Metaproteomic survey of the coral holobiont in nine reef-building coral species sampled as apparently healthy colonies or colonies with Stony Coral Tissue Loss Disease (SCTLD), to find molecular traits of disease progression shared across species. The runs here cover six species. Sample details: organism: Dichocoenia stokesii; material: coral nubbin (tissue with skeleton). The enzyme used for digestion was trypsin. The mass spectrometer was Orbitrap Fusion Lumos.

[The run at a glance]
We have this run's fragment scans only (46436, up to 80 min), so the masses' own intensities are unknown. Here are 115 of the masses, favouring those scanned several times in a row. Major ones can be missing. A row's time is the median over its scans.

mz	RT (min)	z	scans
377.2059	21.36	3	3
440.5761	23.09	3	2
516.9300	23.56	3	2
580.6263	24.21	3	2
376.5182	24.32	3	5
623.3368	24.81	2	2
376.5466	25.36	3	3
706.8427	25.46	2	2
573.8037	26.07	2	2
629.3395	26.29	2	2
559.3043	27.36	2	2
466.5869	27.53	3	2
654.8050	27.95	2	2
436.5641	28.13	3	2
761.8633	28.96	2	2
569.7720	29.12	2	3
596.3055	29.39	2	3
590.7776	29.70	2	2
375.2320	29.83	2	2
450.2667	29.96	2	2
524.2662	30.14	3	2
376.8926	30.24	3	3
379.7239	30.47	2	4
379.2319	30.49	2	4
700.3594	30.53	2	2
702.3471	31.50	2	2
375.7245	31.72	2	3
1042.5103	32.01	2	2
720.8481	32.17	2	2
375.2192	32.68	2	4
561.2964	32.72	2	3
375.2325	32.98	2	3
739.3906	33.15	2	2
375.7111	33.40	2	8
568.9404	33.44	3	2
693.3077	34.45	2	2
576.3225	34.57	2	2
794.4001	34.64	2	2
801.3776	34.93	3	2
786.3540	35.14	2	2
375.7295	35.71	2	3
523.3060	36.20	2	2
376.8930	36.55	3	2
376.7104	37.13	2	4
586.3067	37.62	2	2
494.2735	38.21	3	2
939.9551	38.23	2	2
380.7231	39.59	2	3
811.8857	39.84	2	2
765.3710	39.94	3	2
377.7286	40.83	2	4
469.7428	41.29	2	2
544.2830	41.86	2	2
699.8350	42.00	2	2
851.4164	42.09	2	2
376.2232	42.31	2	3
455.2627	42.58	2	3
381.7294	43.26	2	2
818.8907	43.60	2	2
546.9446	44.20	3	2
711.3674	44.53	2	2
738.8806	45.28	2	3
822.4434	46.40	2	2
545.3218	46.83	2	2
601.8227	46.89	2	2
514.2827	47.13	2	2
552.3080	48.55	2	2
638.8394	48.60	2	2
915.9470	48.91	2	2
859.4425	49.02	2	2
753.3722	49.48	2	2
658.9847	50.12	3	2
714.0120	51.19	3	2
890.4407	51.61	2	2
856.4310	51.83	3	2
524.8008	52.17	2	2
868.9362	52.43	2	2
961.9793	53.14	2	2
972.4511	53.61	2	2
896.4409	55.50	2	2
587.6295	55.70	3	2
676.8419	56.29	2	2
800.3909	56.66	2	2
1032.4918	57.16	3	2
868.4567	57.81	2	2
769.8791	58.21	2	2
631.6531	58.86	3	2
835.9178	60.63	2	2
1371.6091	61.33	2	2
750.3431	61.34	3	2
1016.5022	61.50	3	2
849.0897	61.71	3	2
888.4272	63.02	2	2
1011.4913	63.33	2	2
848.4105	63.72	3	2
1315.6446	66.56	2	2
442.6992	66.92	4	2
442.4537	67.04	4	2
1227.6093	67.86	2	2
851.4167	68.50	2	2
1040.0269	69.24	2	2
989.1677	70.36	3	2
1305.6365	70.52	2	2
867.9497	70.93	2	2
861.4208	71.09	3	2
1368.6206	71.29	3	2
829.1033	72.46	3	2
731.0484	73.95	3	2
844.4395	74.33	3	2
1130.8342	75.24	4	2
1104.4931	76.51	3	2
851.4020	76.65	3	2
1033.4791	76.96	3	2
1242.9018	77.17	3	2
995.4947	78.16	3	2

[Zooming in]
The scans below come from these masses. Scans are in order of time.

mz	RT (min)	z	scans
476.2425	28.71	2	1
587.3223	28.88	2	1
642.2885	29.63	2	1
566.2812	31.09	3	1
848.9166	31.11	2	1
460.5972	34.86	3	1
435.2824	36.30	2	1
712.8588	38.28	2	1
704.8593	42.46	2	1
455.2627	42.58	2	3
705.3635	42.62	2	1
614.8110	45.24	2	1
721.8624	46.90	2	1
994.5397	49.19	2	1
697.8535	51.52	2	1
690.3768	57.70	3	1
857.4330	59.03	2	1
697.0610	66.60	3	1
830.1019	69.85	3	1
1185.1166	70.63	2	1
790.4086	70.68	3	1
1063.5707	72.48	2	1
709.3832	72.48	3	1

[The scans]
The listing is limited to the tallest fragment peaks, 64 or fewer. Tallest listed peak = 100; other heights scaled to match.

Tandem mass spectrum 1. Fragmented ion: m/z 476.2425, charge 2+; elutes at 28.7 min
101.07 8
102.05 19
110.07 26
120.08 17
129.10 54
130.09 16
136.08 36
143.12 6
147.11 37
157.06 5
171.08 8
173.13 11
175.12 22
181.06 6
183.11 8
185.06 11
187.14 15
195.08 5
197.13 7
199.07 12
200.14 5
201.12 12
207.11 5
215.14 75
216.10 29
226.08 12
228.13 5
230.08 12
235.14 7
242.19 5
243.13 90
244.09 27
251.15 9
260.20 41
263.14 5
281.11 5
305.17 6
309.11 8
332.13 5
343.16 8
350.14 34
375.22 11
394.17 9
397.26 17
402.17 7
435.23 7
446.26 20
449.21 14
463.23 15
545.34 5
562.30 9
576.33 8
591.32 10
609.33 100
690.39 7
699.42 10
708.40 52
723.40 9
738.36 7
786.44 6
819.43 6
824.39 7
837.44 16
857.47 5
Fragment ions:
| m/z | ion |
|---|---|
| 609.33 | y5 |
| 129.10 | y1-H2O |
| 708.40 | y6 |
| 260.20 | y2 |
| 147.11 | y1 |
| 136.08 | immonium Y |
| 216.10 | a2 |
| 244.09 | b2 |
| 446.26 | y4 |
| 102.05 | immonium E |
| 130.09 | y1-NH3 |
| 837.44 | y7 |
| 449.21 | int. VYAD |
| 226.08 | b2-H2O |
| 375.22 | y3 |
| 591.32 | y5-H2O |
| 343.16 | b3 |
| 690.39 | y6-H2O |
| 819.43 | y7-H2O |
| 305.17 | y5 2+ |
| 242.19 | y2-H2O |
Proposed peptide: NEVYADLK
Conf.: confident

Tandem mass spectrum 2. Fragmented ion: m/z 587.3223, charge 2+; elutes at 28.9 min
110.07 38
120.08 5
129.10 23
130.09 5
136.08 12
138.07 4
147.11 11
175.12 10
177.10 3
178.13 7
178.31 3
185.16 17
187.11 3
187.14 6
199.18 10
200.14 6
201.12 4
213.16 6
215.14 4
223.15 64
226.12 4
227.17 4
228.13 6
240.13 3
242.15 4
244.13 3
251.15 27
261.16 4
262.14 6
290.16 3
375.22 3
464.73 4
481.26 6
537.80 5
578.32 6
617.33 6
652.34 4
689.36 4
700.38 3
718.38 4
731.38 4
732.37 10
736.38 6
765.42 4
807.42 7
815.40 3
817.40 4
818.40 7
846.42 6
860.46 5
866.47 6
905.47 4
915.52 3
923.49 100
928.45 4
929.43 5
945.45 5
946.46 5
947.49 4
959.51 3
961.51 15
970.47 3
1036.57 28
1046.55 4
Fragment ions:
| m/z | ion |
|---|---|
| 923.49 | y8 |
| 223.15 | a2 |
| 110.07 | immonium H |
| 1036.57 | y9 |
| 251.15 | b2 |
| 136.08 | immonium Y |
| 175.12 | y1 |
| 200.14 | int. LN-CO |
| 578.32 | prec-H2O 2+ |
| 228.13 | int. LN |
| 187.14 | int. TL-CO |
| 866.47 | y7 |
| 215.14 | int. TL |
| 765.42 | y6 |
| 718.38 | b7-NH3 |
| 652.34 | y5 |
| 905.47 | y8-H2O |
| 290.16 | b3-H2O |
Proposed peptide: HIGTLNVYTR
Conf.: confident

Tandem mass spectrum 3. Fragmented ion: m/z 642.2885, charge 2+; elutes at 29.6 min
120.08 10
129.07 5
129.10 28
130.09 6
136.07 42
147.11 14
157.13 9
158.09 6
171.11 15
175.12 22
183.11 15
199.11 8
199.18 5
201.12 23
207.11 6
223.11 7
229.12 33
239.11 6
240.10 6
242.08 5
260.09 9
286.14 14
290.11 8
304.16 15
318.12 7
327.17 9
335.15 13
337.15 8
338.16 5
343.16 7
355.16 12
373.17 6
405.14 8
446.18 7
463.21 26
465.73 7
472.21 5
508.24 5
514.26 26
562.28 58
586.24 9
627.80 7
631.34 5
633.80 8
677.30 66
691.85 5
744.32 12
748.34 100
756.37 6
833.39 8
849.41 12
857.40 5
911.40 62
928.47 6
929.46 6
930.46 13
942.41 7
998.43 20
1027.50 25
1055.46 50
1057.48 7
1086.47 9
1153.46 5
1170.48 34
Fragment ions:
| m/z | ion |
|---|---|
| 748.34 | y6 |
| 677.30 | y5 |
| 911.40 | y7 |
| 562.28 | y4 |
| 1055.46 | y9 |
| 136.07 | immonium Y |
| 1170.48 | y10 |
| 229.12 | b2 |
| 463.21 | y3 |
| 201.12 | a2 |
| 175.12 | y1 |
| 998.43 | y8 |
| 286.14 | b3 |
| 335.15 | y2 |
| 355.16 | b4-H2O |
| 260.09 | int. DGS |
| 343.16 | int. DVQ |
| 318.12 | y2-NH3 |
| 446.18 | y3-NH3 |
| 158.09 | y1-NH3 |
| 373.17 | b4 |
| 1153.46 | y10-NH3 |
| 242.08 | int. DGS-H2O |
Proposed peptide: LDGSYADVQC[Carbamidomethyl]R
Conf.: confident

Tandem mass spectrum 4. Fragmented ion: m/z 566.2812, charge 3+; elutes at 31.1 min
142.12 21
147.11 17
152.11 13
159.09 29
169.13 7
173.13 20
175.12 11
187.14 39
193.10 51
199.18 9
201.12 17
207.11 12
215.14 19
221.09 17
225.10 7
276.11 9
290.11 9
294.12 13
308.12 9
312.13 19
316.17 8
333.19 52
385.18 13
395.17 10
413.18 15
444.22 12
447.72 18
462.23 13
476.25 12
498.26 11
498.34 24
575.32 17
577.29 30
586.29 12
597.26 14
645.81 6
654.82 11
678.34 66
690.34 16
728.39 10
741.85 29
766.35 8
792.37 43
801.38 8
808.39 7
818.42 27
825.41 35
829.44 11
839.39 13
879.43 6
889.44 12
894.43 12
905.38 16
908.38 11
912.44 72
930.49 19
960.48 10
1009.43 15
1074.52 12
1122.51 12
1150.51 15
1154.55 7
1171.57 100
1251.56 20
Fragment ions:
| m/z | ion |
|---|---|
| 1171.57 | y10 |
| 333.19 | y2 |
| 792.37 | y14 2+ |
| 187.14 | a2 |
| 741.85 | y13 2+ |
| 159.09 | immonium W |
| 312.13 | int. SSH |
| 215.14 | b2 |
| 575.32 | y4 |
| 147.11 | y1 |
| 690.34 | y5 |
| 413.18 | int. TSSH |
| 597.26 | int. PNAAQD |
| 462.23 | y3 |
| 294.12 | int. SSH-H2O |
| 385.18 | int. NAAQ |
| 586.29 | y10 2+ |
| 889.44 | y7 |
| 1074.52 | y9 |
| 1122.51 | b11 |
| 444.22 | y3-H2O |
| 654.82 | y11 2+ |
| 960.48 | y8 |
| 316.17 | y2-NH3 |
| 801.38 | y6-NH3 |
| 1154.55 | y10-NH3 |
| 225.10 | int. SH |
| 808.39 | b8 |
| 645.81 | y11-H2O 2+ |
| 879.43 | b9 |
Proposed peptide: LTSSHPNAAQDIEWK
Conf.: confident

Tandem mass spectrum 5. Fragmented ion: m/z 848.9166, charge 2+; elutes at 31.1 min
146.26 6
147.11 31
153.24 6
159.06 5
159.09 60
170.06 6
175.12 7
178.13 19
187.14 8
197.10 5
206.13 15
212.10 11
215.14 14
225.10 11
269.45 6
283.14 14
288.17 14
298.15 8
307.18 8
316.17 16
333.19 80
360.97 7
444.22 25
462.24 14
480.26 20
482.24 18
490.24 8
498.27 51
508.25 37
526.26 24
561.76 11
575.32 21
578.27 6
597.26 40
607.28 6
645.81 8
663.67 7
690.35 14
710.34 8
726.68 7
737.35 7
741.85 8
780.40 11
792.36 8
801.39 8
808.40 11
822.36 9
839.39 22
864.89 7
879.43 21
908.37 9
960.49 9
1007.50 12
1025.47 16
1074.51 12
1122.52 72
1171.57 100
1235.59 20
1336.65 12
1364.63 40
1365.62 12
The same neutral mass as scan 4, in a different charge state and at about the same time. The peaks in common include that scan's y3, y4, y5, y8, y9, y10, y13 2+ and y14 2+.
Fragment ions:
| m/z | ion |
|---|---|
| 1171.57 | y10 |
| 333.19 | y2 |
| 1122.52 | b11 |
| 159.09 | immonium W |
| 498.27 | a5 |
| 597.26 | int. PNAAQD |
| 1364.63 | b13 |
| 508.25 | b5-H2O |
| 147.11 | y1 |
| 444.22 | y3-H2O |
| 526.26 | b5 |
| 575.32 | y4 |
| 879.43 | b9 |
| 1235.59 | b12 |
| 482.24 | int. PNAAQ |
| 316.17 | y2-NH3 |
| 215.14 | b2 |
| 462.24 | y3 |
| 690.35 | y5 |
| 283.14 | int. PNA |
| 1336.65 | a13 |
| 1074.51 | y9 |
| 1007.50 | b10 |
| 212.10 | int. PN |
| 561.76 | b11 2+ |
| 225.10 | int. SH |
| 780.40 | a8 |
| 808.40 | b8 |
| 960.49 | y8 |
| 741.85 | y13 2+ |
| 645.81 | y11-H2O 2+ |
| 187.14 | a2 |
| 792.36 | y14 2+ |
| 801.39 | y6-NH3 |
| 737.35 | b7 |
| 197.10 | int. SH-CO |
Proposed peptide: LTSSHPNAAQDIEWK
Conf.: confident

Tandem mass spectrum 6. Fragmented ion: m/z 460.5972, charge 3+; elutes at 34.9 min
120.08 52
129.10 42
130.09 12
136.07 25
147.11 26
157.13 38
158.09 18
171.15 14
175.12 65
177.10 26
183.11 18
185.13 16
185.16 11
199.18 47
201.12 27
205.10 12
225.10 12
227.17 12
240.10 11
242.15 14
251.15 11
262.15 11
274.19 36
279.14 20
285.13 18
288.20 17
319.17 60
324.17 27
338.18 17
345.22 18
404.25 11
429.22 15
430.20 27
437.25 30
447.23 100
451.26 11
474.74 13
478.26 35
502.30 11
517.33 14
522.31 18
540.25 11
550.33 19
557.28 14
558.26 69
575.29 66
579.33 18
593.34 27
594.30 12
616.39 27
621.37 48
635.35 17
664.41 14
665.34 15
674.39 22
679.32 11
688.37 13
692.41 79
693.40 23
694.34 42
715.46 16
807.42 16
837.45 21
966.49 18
Fragment ions:
| m/z | ion |
|---|---|
| 447.23 | y4 |
| 692.41 | b7 |
| 558.26 | y5-NH3 |
| 575.29 | y5 |
| 175.12 | y1 |
| 319.17 | y3 |
| 621.37 | b6 |
| 199.18 | int. LL-CO |
| 157.13 | int. LA-CO |
| 437.25 | b4 |
| 324.17 | b3 |
| 430.20 | y4-NH3 |
| 279.14 | y5-H2O 2+ |
| 550.33 | b5 |
| 158.09 | y1-NH3 |
| 522.31 | b10-H2O 2+ |
| 338.18 | int. SHL |
| 185.13 | int. LA |
| 429.22 | y4-H2O |
| 557.28 | y5-H2O |
| 242.15 | int. LQ |
| 664.41 | a7 |
| 688.37 | y6 |
| 227.17 | int. LL |
| 225.10 | int. SH |
| 451.26 | int. SHLL |
| 262.15 | y2 |
| 251.15 | int. HL |
Proposed peptide: VSHLLAALQQGSR
Conf.: confident

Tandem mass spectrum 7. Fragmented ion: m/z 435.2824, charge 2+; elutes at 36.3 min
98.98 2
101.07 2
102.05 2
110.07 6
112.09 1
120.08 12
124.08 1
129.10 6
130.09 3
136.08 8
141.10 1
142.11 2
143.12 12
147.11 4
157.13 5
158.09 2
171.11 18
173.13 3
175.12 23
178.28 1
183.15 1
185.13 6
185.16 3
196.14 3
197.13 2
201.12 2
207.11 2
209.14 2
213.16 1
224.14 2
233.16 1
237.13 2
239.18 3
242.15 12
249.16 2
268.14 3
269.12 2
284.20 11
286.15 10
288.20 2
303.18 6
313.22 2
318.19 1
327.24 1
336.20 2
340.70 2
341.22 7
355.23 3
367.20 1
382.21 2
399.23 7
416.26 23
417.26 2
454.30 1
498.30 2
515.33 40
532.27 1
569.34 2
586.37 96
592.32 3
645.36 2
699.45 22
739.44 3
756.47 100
Fragment ions:
| m/z | ion |
|---|---|
| 756.47 | y7 |
| 586.37 | y5 |
| 515.33 | y4 |
| 416.26 | y3 |
| 175.12 | y1 |
| 699.45 | y6 |
| 171.11 | b2 |
| 242.15 | int. IQ |
| 143.12 | a2 |
| 284.20 | b3 |
| 286.15 | y2-NH3 |
| 399.23 | y3-NH3 |
| 341.22 | int. VIQ |
| 303.18 | y2 |
| 185.13 | int. IA |
| 157.13 | int. IA-CO |
| 185.16 | int. VI-CO |
| 739.44 | y7-NH3 |
| 355.23 | b4 |
| 158.09 | y1-NH3 |
| 498.30 | y4-NH3 |
| 569.34 | y5-NH3 |
| 101.07 | immonium Q |
| 112.09 | immonium R-NH3 |
| 327.24 | a4 |
| 213.16 | int. VI |
| 454.30 | b5 |
Proposed peptide: IGIAVIQR
Conf.: confident

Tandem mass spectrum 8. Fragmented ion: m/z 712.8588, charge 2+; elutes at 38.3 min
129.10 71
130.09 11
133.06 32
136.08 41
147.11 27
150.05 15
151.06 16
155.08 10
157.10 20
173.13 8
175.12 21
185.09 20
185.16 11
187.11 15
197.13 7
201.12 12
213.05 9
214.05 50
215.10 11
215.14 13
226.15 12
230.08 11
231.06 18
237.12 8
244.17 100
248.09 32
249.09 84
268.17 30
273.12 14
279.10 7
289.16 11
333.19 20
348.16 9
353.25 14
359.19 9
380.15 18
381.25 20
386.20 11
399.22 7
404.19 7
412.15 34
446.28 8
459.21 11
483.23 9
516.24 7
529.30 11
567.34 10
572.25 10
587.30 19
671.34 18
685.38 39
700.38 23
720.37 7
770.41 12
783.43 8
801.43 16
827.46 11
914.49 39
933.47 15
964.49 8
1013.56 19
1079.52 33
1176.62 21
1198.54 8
Fragment ions:
| m/z | ion |
|---|---|
| 244.17 | y2 |
| 249.09 | b2 |
| 129.10 | y1-H2O |
| 136.08 | immonium Y |
| 914.49 | y9 |
| 412.15 | b3 |
| 147.11 | y1 |
| 1176.62 | y11 |
| 185.09 | b2-CH4SO |
| 1013.56 | y10 |
| 273.12 | int. SGQ |
| 226.15 | y2-H2O |
| 529.30 | y5 |
| 827.46 | y8 |
| 130.09 | y1-NH3 |
| 386.20 | int. SGQL |
| 348.16 | b3-CH4SO |
| 359.19 | y3 |
| 399.22 | int. LGLD |
Proposed peptide: TM[Oxidation]YVSGQLGLDPK
Conf.: confident

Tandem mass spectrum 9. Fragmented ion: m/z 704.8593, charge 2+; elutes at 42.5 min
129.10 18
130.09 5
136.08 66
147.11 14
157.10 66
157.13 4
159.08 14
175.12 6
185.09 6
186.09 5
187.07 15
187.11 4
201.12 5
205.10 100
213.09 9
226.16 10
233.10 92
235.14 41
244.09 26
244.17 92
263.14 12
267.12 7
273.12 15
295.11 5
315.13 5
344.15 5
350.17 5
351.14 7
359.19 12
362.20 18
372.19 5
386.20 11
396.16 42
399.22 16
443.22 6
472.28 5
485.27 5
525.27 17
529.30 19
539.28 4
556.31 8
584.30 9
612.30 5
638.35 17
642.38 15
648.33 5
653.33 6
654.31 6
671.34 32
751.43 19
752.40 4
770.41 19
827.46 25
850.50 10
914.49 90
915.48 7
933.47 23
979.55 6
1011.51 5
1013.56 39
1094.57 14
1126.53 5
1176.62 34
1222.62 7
Compared with scan 8, the neutral mass is about 16.00 Da lighter. Recurring here: that scan's y1, y2, y3, y5, y8, y9, y10 and y11. Shifted by that mass: that scan's b2 to 233.10, b3 to 396.16.
Fragment ions:
| m/z | ion |
|---|---|
| 205.10 | a2 |
| 233.10 | b2 |
| 244.17 | y2 |
| 914.49 | y9 |
| 136.08 | immonium Y |
| 396.16 | b3 |
| 235.14 | int. YV-CO |
| 1013.56 | y10 |
| 1176.62 | y11 |
| 827.46 | y8 |
| 529.30 | y5 |
| 129.10 | y1-H2O |
| 399.22 | int. LGLD |
| 273.12 | int. SGQ |
| 642.38 | y6 |
| 147.11 | y1 |
| 263.14 | int. YV |
| 359.19 | y3 |
| 386.20 | int. SGQL |
| 226.16 | y2-H2O |
| 213.09 | int. DP |
| 267.12 | int. MY-CO |
| 185.09 | int. DP-CO |
| 372.19 | int. VSGQ |
| 295.11 | int. MY |
| 130.09 | y1-NH3 |
| 350.17 | int. YVS |
| 186.09 | int. GQ |
| 472.28 | y4 |
| 187.11 | int. VS |
Proposed peptide: TMYVSGQLGLDPK
Conf.: confident

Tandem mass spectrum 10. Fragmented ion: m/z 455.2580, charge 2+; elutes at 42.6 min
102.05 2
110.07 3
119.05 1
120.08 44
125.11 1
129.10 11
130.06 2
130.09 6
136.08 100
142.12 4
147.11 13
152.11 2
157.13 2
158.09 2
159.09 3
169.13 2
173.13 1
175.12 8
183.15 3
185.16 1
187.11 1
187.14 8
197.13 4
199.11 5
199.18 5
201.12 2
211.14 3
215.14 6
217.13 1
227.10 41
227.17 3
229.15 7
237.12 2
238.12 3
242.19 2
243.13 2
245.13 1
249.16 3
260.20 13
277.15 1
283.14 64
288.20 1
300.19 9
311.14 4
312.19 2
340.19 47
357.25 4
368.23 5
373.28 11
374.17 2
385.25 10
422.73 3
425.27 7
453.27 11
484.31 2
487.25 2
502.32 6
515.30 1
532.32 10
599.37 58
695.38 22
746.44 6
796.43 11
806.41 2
Fragment ions:
| m/z | ion |
|---|---|
| 136.08 | immonium Y |
| 283.14 | a2 |
| 599.37 | y5 |
| 340.19 | int. PEI |
| 120.08 | immonium F |
| 227.10 | int. PE |
| 147.11 | y1 |
| 260.20 | y2 |
| 373.28 | y3 |
| 129.10 | y1-H2O |
| 453.27 | int. PEII |
| 300.19 | y5 2+ |
| 502.32 | y4 |
| 130.09 | y1-NH3 |
| 746.44 | y6 |
| 215.14 | int. EI-CO |
| 199.11 | int. PE-CO |
| 199.18 | int. II-CO |
| 311.14 | b2 |
| 227.17 | int. II |
| 243.13 | int. EI |
| 242.19 | y2-H2O |
| 102.05 | immonium E |
| 484.31 | y4-H2O |
| 487.25 | int. FPEI |
| 374.17 | int. FPE |
| 245.13 | int. FP |
| 217.13 | int. FP-CO |
Proposed peptide: YFPEIIK
Conf.: fairly confident

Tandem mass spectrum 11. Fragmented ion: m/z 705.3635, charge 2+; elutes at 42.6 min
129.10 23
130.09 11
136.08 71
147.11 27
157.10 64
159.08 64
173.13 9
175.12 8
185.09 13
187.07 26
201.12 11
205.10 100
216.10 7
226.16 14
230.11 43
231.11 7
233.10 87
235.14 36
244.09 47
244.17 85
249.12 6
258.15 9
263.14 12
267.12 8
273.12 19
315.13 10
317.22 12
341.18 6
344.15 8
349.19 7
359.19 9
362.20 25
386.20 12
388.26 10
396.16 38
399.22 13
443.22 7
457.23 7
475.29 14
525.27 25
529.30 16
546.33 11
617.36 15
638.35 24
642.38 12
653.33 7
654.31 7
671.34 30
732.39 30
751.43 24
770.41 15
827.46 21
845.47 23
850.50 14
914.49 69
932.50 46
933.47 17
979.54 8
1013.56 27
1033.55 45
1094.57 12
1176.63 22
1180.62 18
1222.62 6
Fragment ions:
| m/z | ion |
|---|---|
| 205.10 | a2 |
| 233.10 | b2 |
| 244.17 | y2 |
| 136.08 | immonium Y |
| 914.49 | y9 |
| 396.16 | b3 |
| 1013.56 | y10 |
| 147.11 | y1 |
| 129.10 | y1-H2O |
| 1176.63 | y11 |
| 827.46 | y8 |
| 273.12 | int. SGQ |
| 529.30 | y5 |
| 226.16 | y2-H2O |
| 399.22 | int. LGLD |
| 642.38 | y6 |
| 386.20 | int. SGQL |
| 130.09 | y1-NH3 |
| 359.19 | y3 |
| 341.18 | y3-H2O |
Proposed peptide: TMYVSGQLGLDPK at M+1
Conf.: confident

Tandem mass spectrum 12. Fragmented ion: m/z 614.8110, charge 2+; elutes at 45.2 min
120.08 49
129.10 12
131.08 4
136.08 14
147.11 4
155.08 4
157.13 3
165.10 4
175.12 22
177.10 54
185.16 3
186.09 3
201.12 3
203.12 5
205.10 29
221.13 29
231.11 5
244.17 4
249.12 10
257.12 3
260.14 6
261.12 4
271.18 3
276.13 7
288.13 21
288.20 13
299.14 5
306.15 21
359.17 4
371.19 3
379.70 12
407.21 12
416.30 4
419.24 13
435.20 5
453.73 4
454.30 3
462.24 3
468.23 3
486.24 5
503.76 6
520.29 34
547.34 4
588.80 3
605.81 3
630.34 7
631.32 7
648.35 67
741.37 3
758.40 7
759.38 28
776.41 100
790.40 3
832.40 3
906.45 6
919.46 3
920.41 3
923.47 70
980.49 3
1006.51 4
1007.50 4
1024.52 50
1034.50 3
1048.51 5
Fragment ions:
| m/z | ion |
|---|---|
| 776.41 | y6 |
| 923.47 | y7 |
| 648.35 | y5 |
| 177.10 | a2 |
| 1024.52 | y8 |
| 120.08 | immonium F |
| 520.29 | y4 |
| 221.13 | int. FT-CO |
| 205.10 | b2 |
| 759.38 | y6-NH3 |
| 175.12 | y1 |
| 288.13 | b3-H2O |
| 306.15 | b3 |
| 419.24 | y3 |
| 288.20 | y2 |
| 379.70 | y6-H2O 2+ |
| 249.12 | int. FT |
| 631.32 | y5-NH3 |
| 758.40 | y6-H2O |
| 276.13 | int. FQ |
| 630.34 | y5-H2O |
| 906.45 | y7-NH3 |
| 503.76 | y8-H2O 2+ |
| 435.20 | b4-H2O |
| 231.11 | int. FT-H2O |
| 1007.50 | y8-NH3 |
| 453.73 | y7-NH3 2+ |
| 1006.51 | y8-H2O |
| 462.24 | y7 2+ |
| 257.12 | int. QQ |
| 271.18 | y2-NH3 |
| 605.81 | prec-H2O 2+ |
Proposed peptide: GFTFQQTMIR
Conf.: confident

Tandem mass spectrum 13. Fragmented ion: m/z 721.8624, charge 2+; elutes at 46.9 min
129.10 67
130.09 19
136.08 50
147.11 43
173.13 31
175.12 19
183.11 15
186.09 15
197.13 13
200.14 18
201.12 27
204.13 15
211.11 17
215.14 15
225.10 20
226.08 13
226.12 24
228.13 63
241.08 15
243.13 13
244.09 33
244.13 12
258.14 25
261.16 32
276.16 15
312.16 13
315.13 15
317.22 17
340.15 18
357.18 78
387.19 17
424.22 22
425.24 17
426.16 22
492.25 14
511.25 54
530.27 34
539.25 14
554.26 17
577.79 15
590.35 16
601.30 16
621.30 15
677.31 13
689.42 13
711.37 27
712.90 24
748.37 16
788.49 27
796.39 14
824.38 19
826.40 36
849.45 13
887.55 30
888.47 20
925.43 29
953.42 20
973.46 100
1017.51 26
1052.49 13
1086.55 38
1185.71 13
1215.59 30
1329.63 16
Fragment ions:
| m/z | ion |
|---|---|
| 973.46 | y8 |
| 357.18 | b3 |
| 129.10 | y1-H2O |
| 228.13 | b2 |
| 511.25 | y4 |
| 136.08 | immonium Y |
| 147.11 | y1 |
| 1086.55 | y9 |
| 826.40 | y7 |
| 244.09 | int. NE |
| 261.16 | y2 |
| 173.13 | int. SI-CO |
| 1215.59 | y10 |
| 201.12 | int. SI |
| 711.37 | y6 |
| 424.22 | y3 |
| 130.09 | y1-NH3 |
| 200.14 | a2 |
| 340.15 | b3-NH3 |
| 211.11 | b2-NH3 |
| 1329.63 | y11 |
| 215.14 | int. EI-CO |
| 183.11 | int. SI-H2O |
| 226.08 | int. NE-H2O |
| 243.13 | int. EI |
| 244.13 | y2-NH3 |
Proposed peptide: INEIFDSISYNK
Conf.: confident

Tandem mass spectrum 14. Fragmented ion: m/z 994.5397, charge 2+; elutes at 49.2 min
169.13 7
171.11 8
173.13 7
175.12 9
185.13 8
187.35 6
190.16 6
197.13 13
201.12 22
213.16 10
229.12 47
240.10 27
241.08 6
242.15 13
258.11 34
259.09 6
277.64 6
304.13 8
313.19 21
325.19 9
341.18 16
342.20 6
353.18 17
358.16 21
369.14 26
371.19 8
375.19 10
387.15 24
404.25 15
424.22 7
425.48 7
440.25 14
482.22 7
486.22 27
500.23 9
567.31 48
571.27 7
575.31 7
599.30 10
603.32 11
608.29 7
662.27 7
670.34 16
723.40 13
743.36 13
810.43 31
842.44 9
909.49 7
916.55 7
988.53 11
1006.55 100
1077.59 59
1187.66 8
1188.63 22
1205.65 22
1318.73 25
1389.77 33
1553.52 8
Fragment ions:
| m/z | ion |
|---|---|
| 1006.55 | y10 |
| 1077.59 | y11 |
| 567.31 | y5 |
| 229.12 | b2 |
| 258.11 | int. EQ |
| 1389.77 | y14 |
| 810.43 | y8 |
| 240.10 | int. EQ-H2O |
| 486.22 | b4 |
| 369.14 | int. EEQ-H2O |
| 1318.73 | y13 |
| 387.15 | int. EEQ |
| 201.12 | a2 |
| 1205.65 | y12 |
| 1188.63 | y12-NH3 |
| 313.19 | int. QIA |
| 358.16 | b3 |
| 670.34 | b6 |
| 341.18 | int. PVSG |
| 404.25 | y4 |
| 440.25 | int. PVSGV |
| 197.13 | int. PV |
| 242.15 | int. QI |
| 723.40 | y7 |
| 599.30 | b5 |
| 500.23 | int. EEQI |
| 185.13 | int. IA |
| 169.13 | int. PV-CO |
| 909.49 | y9 |
| 259.09 | int. EE |
| 241.08 | int. EE-H2O |
Proposed peptide: VEEQIALQAPVSGVYGTVK
Conf.: confident

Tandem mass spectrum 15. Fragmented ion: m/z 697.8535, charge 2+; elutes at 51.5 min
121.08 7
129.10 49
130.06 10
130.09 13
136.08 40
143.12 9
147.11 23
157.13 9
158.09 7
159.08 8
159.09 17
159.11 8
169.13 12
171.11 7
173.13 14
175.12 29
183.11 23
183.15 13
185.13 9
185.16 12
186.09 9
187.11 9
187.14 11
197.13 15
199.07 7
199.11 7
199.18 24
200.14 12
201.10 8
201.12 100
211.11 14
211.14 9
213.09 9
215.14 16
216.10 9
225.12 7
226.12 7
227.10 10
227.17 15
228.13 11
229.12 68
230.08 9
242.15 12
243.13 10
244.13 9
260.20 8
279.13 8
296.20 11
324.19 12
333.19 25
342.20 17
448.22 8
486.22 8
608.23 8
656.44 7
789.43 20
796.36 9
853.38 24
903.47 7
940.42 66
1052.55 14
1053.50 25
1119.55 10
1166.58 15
Fragment ions:
| m/z | ion |
|---|---|
| 201.12 | a2 |
| 229.12 | b2 |
| 940.42 | y8 |
| 129.10 | y1-H2O |
| 1053.50 | y9 |
| 333.19 | y2 |
| 199.18 | int. LL-CO |
| 853.38 | y7 |
| 147.11 | y1 |
| 342.20 | b3 |
| 159.09 | immonium W |
| 227.17 | int. LL |
| 1166.58 | y10 |
| 211.11 | b2-H2O |
| 130.09 | y1-NH3 |
| 324.19 | b3-H2O |
| 796.36 | y6 |
| 230.08 | int. ND |
| 448.22 | y3 |
Proposed peptide: EVLLSGSFNDWK
Conf.: confident

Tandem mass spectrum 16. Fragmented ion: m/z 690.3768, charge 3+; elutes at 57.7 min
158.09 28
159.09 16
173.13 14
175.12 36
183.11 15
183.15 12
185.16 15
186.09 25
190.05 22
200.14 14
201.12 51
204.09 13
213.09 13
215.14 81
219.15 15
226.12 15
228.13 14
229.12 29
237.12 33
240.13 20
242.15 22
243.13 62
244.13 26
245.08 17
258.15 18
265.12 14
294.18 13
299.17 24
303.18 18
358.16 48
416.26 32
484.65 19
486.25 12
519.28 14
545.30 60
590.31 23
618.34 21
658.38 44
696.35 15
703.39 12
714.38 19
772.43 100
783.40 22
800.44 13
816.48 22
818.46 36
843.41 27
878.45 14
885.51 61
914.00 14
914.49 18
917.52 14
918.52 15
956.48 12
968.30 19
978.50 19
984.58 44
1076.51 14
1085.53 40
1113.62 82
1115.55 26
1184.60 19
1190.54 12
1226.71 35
Fragment ions:
| m/z | ion |
|---|---|
| 772.43 | y6 |
| 1113.62 | y9 |
| 215.14 | a2 |
| 243.13 | b2 |
| 885.51 | y7 |
| 545.30 | y4 |
| 201.12 | int. DL-CO |
| 358.16 | b3 |
| 658.38 | y5 |
| 984.58 | y8 |
| 1085.53 | b9 |
| 175.12 | y1 |
| 1226.71 | y10 |
| 416.26 | y3 |
| 229.12 | int. DL |
| 158.09 | y1-NH3 |
| 843.41 | b7 |
| 244.13 | int. DK |
| 242.15 | int. LQ |
| 1184.60 | b10 |
| 303.18 | y2 |
| 245.08 | int. ED |
| 228.13 | int. LN |
| 200.14 | int. LN-CO |
| 914.00 | y15 2+ |
| 486.25 | int. LEDK |
Proposed peptide: IEDLEDKIEVLNLELQR
Conf.: confident

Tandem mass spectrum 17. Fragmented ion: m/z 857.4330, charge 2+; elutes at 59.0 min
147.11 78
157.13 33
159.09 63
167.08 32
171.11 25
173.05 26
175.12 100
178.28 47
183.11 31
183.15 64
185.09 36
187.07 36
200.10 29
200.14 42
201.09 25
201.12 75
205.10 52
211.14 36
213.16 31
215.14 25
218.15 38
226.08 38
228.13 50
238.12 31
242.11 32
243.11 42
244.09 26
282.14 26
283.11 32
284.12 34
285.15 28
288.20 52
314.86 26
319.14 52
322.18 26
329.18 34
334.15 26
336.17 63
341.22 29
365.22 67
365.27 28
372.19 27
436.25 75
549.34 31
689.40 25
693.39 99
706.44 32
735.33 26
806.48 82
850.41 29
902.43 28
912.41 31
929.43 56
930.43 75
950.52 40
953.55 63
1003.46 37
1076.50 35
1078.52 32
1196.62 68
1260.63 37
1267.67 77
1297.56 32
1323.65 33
Fragment ions:
| m/z | ion |
|---|---|
| 693.39 | y7 |
| 806.48 | y8 |
| 147.11 | y1 |
| 1267.67 | y12 |
| 436.25 | y4 |
| 201.12 | y2-NH3 |
| 1196.62 | y11 |
| 365.22 | y3 |
| 953.55 | y9 |
| 205.10 | b2 |
| 319.14 | b3 |
| 200.14 | y2-H2O |
| 218.15 | y2 |
| 1003.46 | b9-H2O |
| 329.18 | int. GSLA |
| 549.34 | y5 |
Proposed peptide: FGNQADQFLGSLAFAK
Conf.: confident

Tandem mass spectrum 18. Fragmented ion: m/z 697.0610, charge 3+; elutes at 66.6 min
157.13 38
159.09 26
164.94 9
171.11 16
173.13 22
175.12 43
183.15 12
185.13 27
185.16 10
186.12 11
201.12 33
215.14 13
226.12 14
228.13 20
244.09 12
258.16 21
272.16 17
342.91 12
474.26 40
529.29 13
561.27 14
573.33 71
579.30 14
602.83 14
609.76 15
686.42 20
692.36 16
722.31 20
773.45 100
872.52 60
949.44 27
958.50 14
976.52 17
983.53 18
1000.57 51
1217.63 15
Fragment ions:
| m/z | ion |
|---|---|
| 773.45 | y7 |
| 573.33 | y5 |
| 872.52 | y8 |
| 1000.57 | y9 |
| 175.12 | y1 |
| 474.26 | y4 |
| 157.13 | a2 |
| 201.12 | int. LS |
| 185.13 | b2 |
| 173.13 | int. LS-CO |
| 686.42 | y6 |
| 228.13 | int. LN |
| 272.16 | b3 |
| 171.11 | int. GL |
| 692.36 | b7 |
| 958.50 | b10-H2O |
| 561.27 | b6-H2O |
Proposed peptide: ALSSGYILNGLQVSIVGLER
Conf.: confident

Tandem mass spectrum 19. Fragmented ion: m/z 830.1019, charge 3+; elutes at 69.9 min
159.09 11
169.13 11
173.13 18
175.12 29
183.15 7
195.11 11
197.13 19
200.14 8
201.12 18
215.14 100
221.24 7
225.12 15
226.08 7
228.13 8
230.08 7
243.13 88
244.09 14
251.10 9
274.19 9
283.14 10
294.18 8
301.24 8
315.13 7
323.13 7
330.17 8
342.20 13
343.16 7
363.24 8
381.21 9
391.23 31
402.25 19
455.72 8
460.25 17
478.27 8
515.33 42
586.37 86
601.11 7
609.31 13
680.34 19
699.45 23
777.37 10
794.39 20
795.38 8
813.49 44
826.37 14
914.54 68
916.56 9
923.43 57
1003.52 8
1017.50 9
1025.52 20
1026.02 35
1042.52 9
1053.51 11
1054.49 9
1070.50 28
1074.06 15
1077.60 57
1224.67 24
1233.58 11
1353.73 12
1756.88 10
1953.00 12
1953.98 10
Fragment ions:
| m/z | ion |
|---|---|
| 215.14 | a2 |
| 243.13 | b2 |
| 586.37 | y5 |
| 914.54 | y8 |
| 813.49 | y7 |
| 515.33 | y4 |
| 1026.02 | y18 2+ isotope |
| 391.23 | int. VPPP |
| 175.12 | y1 |
| 699.45 | y6 |
| 1025.52 | y18 2+ |
| 197.13 | int. VP |
| 402.25 | y3 |
| 225.12 | b2-H2O |
| 244.09 | int. NE |
| 609.31 | int. PPPVSM |
| 342.20 | b3 |
| 1953.00 | y17 |
| 169.13 | int. VP-CO |
| 195.11 | int. PP |
| 274.19 | y2 |
| 381.21 | int. PPVS |
| 200.14 | int. NI-CO |
| 228.13 | int. NI |
| 294.18 | int. VPP |
| 478.27 | int. PPPVS |
| 226.08 | int. NE-H2O |
Proposed peptide: ELVPPPVSMSNEFFTNIALQVR
Conf.: confident

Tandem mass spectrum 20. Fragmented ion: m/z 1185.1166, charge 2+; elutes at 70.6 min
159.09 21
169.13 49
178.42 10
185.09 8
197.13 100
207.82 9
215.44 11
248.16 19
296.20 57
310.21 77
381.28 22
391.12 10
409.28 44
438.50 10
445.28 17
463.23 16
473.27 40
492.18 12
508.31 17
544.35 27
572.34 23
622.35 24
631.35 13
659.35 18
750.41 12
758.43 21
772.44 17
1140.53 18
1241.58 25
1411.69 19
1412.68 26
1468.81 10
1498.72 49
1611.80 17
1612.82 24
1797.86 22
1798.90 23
Fragment ions:
| m/z | ion |
|---|---|
| 197.13 | b2 |
| 310.21 | int. PVL |
| 296.20 | b3 |
| 169.13 | a2 |
| 1498.72 | y13 |
| 409.28 | b4 |
| 473.27 | int. PVLY |
| 544.35 | a5 |
| 1412.68 | y12 isotope |
| 1241.58 | y10 |
| 622.35 | y5 |
| 572.34 | b5 |
| 381.28 | a4 |
| 1797.86 | y15 |
| 159.09 | immonium W |
| 758.43 | b6 |
| 1411.69 | y12 |
| 248.16 | y2 |
| 659.35 | int. PVLYW |
| 1140.53 | y9 |
| 508.31 | y4 |
| 1611.80 | y14 |
| 463.23 | int. LYW |
| 750.41 | y6 |
Proposed peptide: VPVLYWLSGLTC[Carbamidomethyl]TEQNFITK
Conf.: confident

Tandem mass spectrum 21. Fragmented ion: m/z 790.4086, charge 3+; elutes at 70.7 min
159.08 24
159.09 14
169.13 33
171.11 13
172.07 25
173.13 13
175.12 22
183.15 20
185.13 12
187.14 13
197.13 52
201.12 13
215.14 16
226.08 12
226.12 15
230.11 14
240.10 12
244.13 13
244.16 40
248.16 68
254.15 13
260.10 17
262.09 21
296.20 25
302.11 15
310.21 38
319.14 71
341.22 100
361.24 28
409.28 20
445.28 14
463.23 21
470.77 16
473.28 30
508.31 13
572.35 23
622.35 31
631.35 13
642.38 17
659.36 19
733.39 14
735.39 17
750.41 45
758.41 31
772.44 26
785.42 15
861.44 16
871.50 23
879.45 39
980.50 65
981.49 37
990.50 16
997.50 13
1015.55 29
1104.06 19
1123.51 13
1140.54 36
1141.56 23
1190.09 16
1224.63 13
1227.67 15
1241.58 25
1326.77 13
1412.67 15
Same neutral mass as scan 20, at another charge and at about the same time. The peaks in common include that scan's b5, b6, y2, y4, y5, y6, y9 and y10.
Fragment ions:
| m/z | ion |
|---|---|
| 248.16 | y2 |
| 980.50 | y8 |
| 197.13 | b2 |
| 750.41 | y6 |
| 879.45 | y7 |
| 310.21 | int. PVL |
| 1140.54 | y9 |
| 169.13 | a2 |
| 758.41 | b6 |
| 622.35 | y5 |
| 473.28 | int. PVLY |
| 1015.55 | b9 |
| 361.24 | y3 |
| 772.44 | int. PVLYWL |
| 296.20 | b3 |
| 1241.58 | y10 |
| 572.35 | b5 |
| 871.50 | b7 |
| 262.09 | int. TC[Carbamidomethyl] |
| 463.23 | int. LYW |
| 409.28 | b4 |
| 659.36 | int. PVLYW |
| 215.14 | int. LT |
| 861.44 | y7-H2O |
| 159.09 | immonium W |
| 733.39 | y6-NH3 |
| 171.11 | int. GL |
| 201.12 | int. LS |
| 508.31 | y4 |
| 173.13 | int. LS-CO |
| 1123.51 | y9-NH3 |
| 187.14 | int. LT-CO |
Proposed peptide: VPVLYWLSGLTC[Carbamidomethyl]TEQNFITK
Conf.: confident

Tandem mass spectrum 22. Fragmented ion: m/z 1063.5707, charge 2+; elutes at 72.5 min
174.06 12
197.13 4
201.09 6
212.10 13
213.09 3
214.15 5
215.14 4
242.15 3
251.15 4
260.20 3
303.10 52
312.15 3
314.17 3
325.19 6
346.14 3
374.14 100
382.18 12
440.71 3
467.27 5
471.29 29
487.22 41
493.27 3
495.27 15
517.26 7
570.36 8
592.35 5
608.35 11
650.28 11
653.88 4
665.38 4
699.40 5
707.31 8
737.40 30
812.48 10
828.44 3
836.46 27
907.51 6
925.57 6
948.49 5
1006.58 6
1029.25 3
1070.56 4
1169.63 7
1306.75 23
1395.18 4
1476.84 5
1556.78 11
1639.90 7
Fragment ions:
| m/z | ion |
|---|---|
| 374.14 | b3 |
| 303.10 | b2 |
| 487.22 | b4 |
| 737.40 | int. PFHILE |
| 471.29 | y4 |
| 1306.75 | y11 |
| 495.27 | int. IPFH |
| 212.10 | int. PN |
| 174.06 | b1 |
| 382.18 | int. PFH |
| 608.35 | int. PFHIL |
| 1556.78 | b13 |
| 650.28 | b5 |
| 812.48 | y7 |
| 570.36 | y5 |
| 707.31 | b6 |
| 1639.90 | y14 |
| 925.57 | y8 |
| 201.09 | int. EA |
| 325.19 | int. PNL |
| 699.40 | y6 |
| 1476.84 | y13 |
| 251.15 | int. HI |
| 197.13 | int. VP |
| 653.88 | y11 2+ |
| 493.27 | int. HILE |
| 314.17 | int. EAL |
| 260.20 | y2 |
| 346.14 | a3 |
Proposed peptide: [Acetyl]-MEALYGIPFHILEVPNLK
Conf.: confident

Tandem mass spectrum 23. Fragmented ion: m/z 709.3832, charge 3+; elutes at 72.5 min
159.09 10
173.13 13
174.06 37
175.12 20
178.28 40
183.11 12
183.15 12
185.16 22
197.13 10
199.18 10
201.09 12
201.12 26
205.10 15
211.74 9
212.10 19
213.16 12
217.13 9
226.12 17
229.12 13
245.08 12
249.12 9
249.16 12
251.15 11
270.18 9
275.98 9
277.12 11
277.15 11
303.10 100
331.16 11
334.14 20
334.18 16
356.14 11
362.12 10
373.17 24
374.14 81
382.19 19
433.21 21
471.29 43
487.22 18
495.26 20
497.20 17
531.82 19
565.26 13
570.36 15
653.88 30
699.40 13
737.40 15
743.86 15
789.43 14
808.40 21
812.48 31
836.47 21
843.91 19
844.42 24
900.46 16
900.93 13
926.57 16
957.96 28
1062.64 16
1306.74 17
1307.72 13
The same neutral mass as scan 22, at another charge and at about the same time. Shared peaks include scan 22's b3, b4, y4, y5, y6, y7, y11 and y11 2+.
Fragment ions:
| m/z | ion |
|---|---|
| 303.10 | b2 |
| 374.14 | b3 |
| 471.29 | y4 |
| 174.06 | b1 |
| 812.48 | y7 |
| 653.88 | y11 2+ |
| 531.82 | y9 2+ |
| 382.19 | int. PFH |
| 487.22 | b4 |
| 1306.74 | y11 |
| 334.18 | int. LYG |
| 1062.64 | y9 |
| 570.36 | y5 |
| 699.40 | y6 |
Proposed peptide: [Acetyl]-MEALYGIPFHILEVPNLK
Conf.: confident

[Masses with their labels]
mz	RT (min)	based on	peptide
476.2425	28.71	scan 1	NEVYADLK
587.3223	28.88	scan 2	HIGTLNVYTR
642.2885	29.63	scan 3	LDGSYADVQC[Carbamidomethyl]R
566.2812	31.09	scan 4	LTSSHPNAAQDIEWK
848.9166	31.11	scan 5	LTSSHPNAAQDIEWK
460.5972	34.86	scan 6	VSHLLAALQQGSR
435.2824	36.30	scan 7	IGIAVIQR
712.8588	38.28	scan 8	TM[Oxidation]YVSGQLGLDPK
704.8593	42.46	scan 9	TMYVSGQLGLDPK
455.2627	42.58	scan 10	YFPEIIK
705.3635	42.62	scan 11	TMYVSGQLGLDPK at M+1
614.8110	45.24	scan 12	GFTFQQTMIR
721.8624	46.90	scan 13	INEIFDSISYNK
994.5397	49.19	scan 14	VEEQIALQAPVSGVYGTVK
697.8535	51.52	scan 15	EVLLSGSFNDWK
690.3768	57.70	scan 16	IEDLEDKIEVLNLELQR
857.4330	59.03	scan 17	FGNQADQFLGSLAFAK
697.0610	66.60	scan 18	ALSSGYILNGLQVSIVGLER
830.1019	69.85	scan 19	ELVPPPVSMSNEFFTNIALQVR
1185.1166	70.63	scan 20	VPVLYWLSGLTC[Carbamidomethyl]TEQNFITK
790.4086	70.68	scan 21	VPVLYWLSGLTC[Carbamidomethyl]TEQNFITK
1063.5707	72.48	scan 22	[Acetyl]-MEALYGIPFHILEVPNLK
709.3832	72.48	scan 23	[Acetyl]-MEALYGIPFHILEVPNLK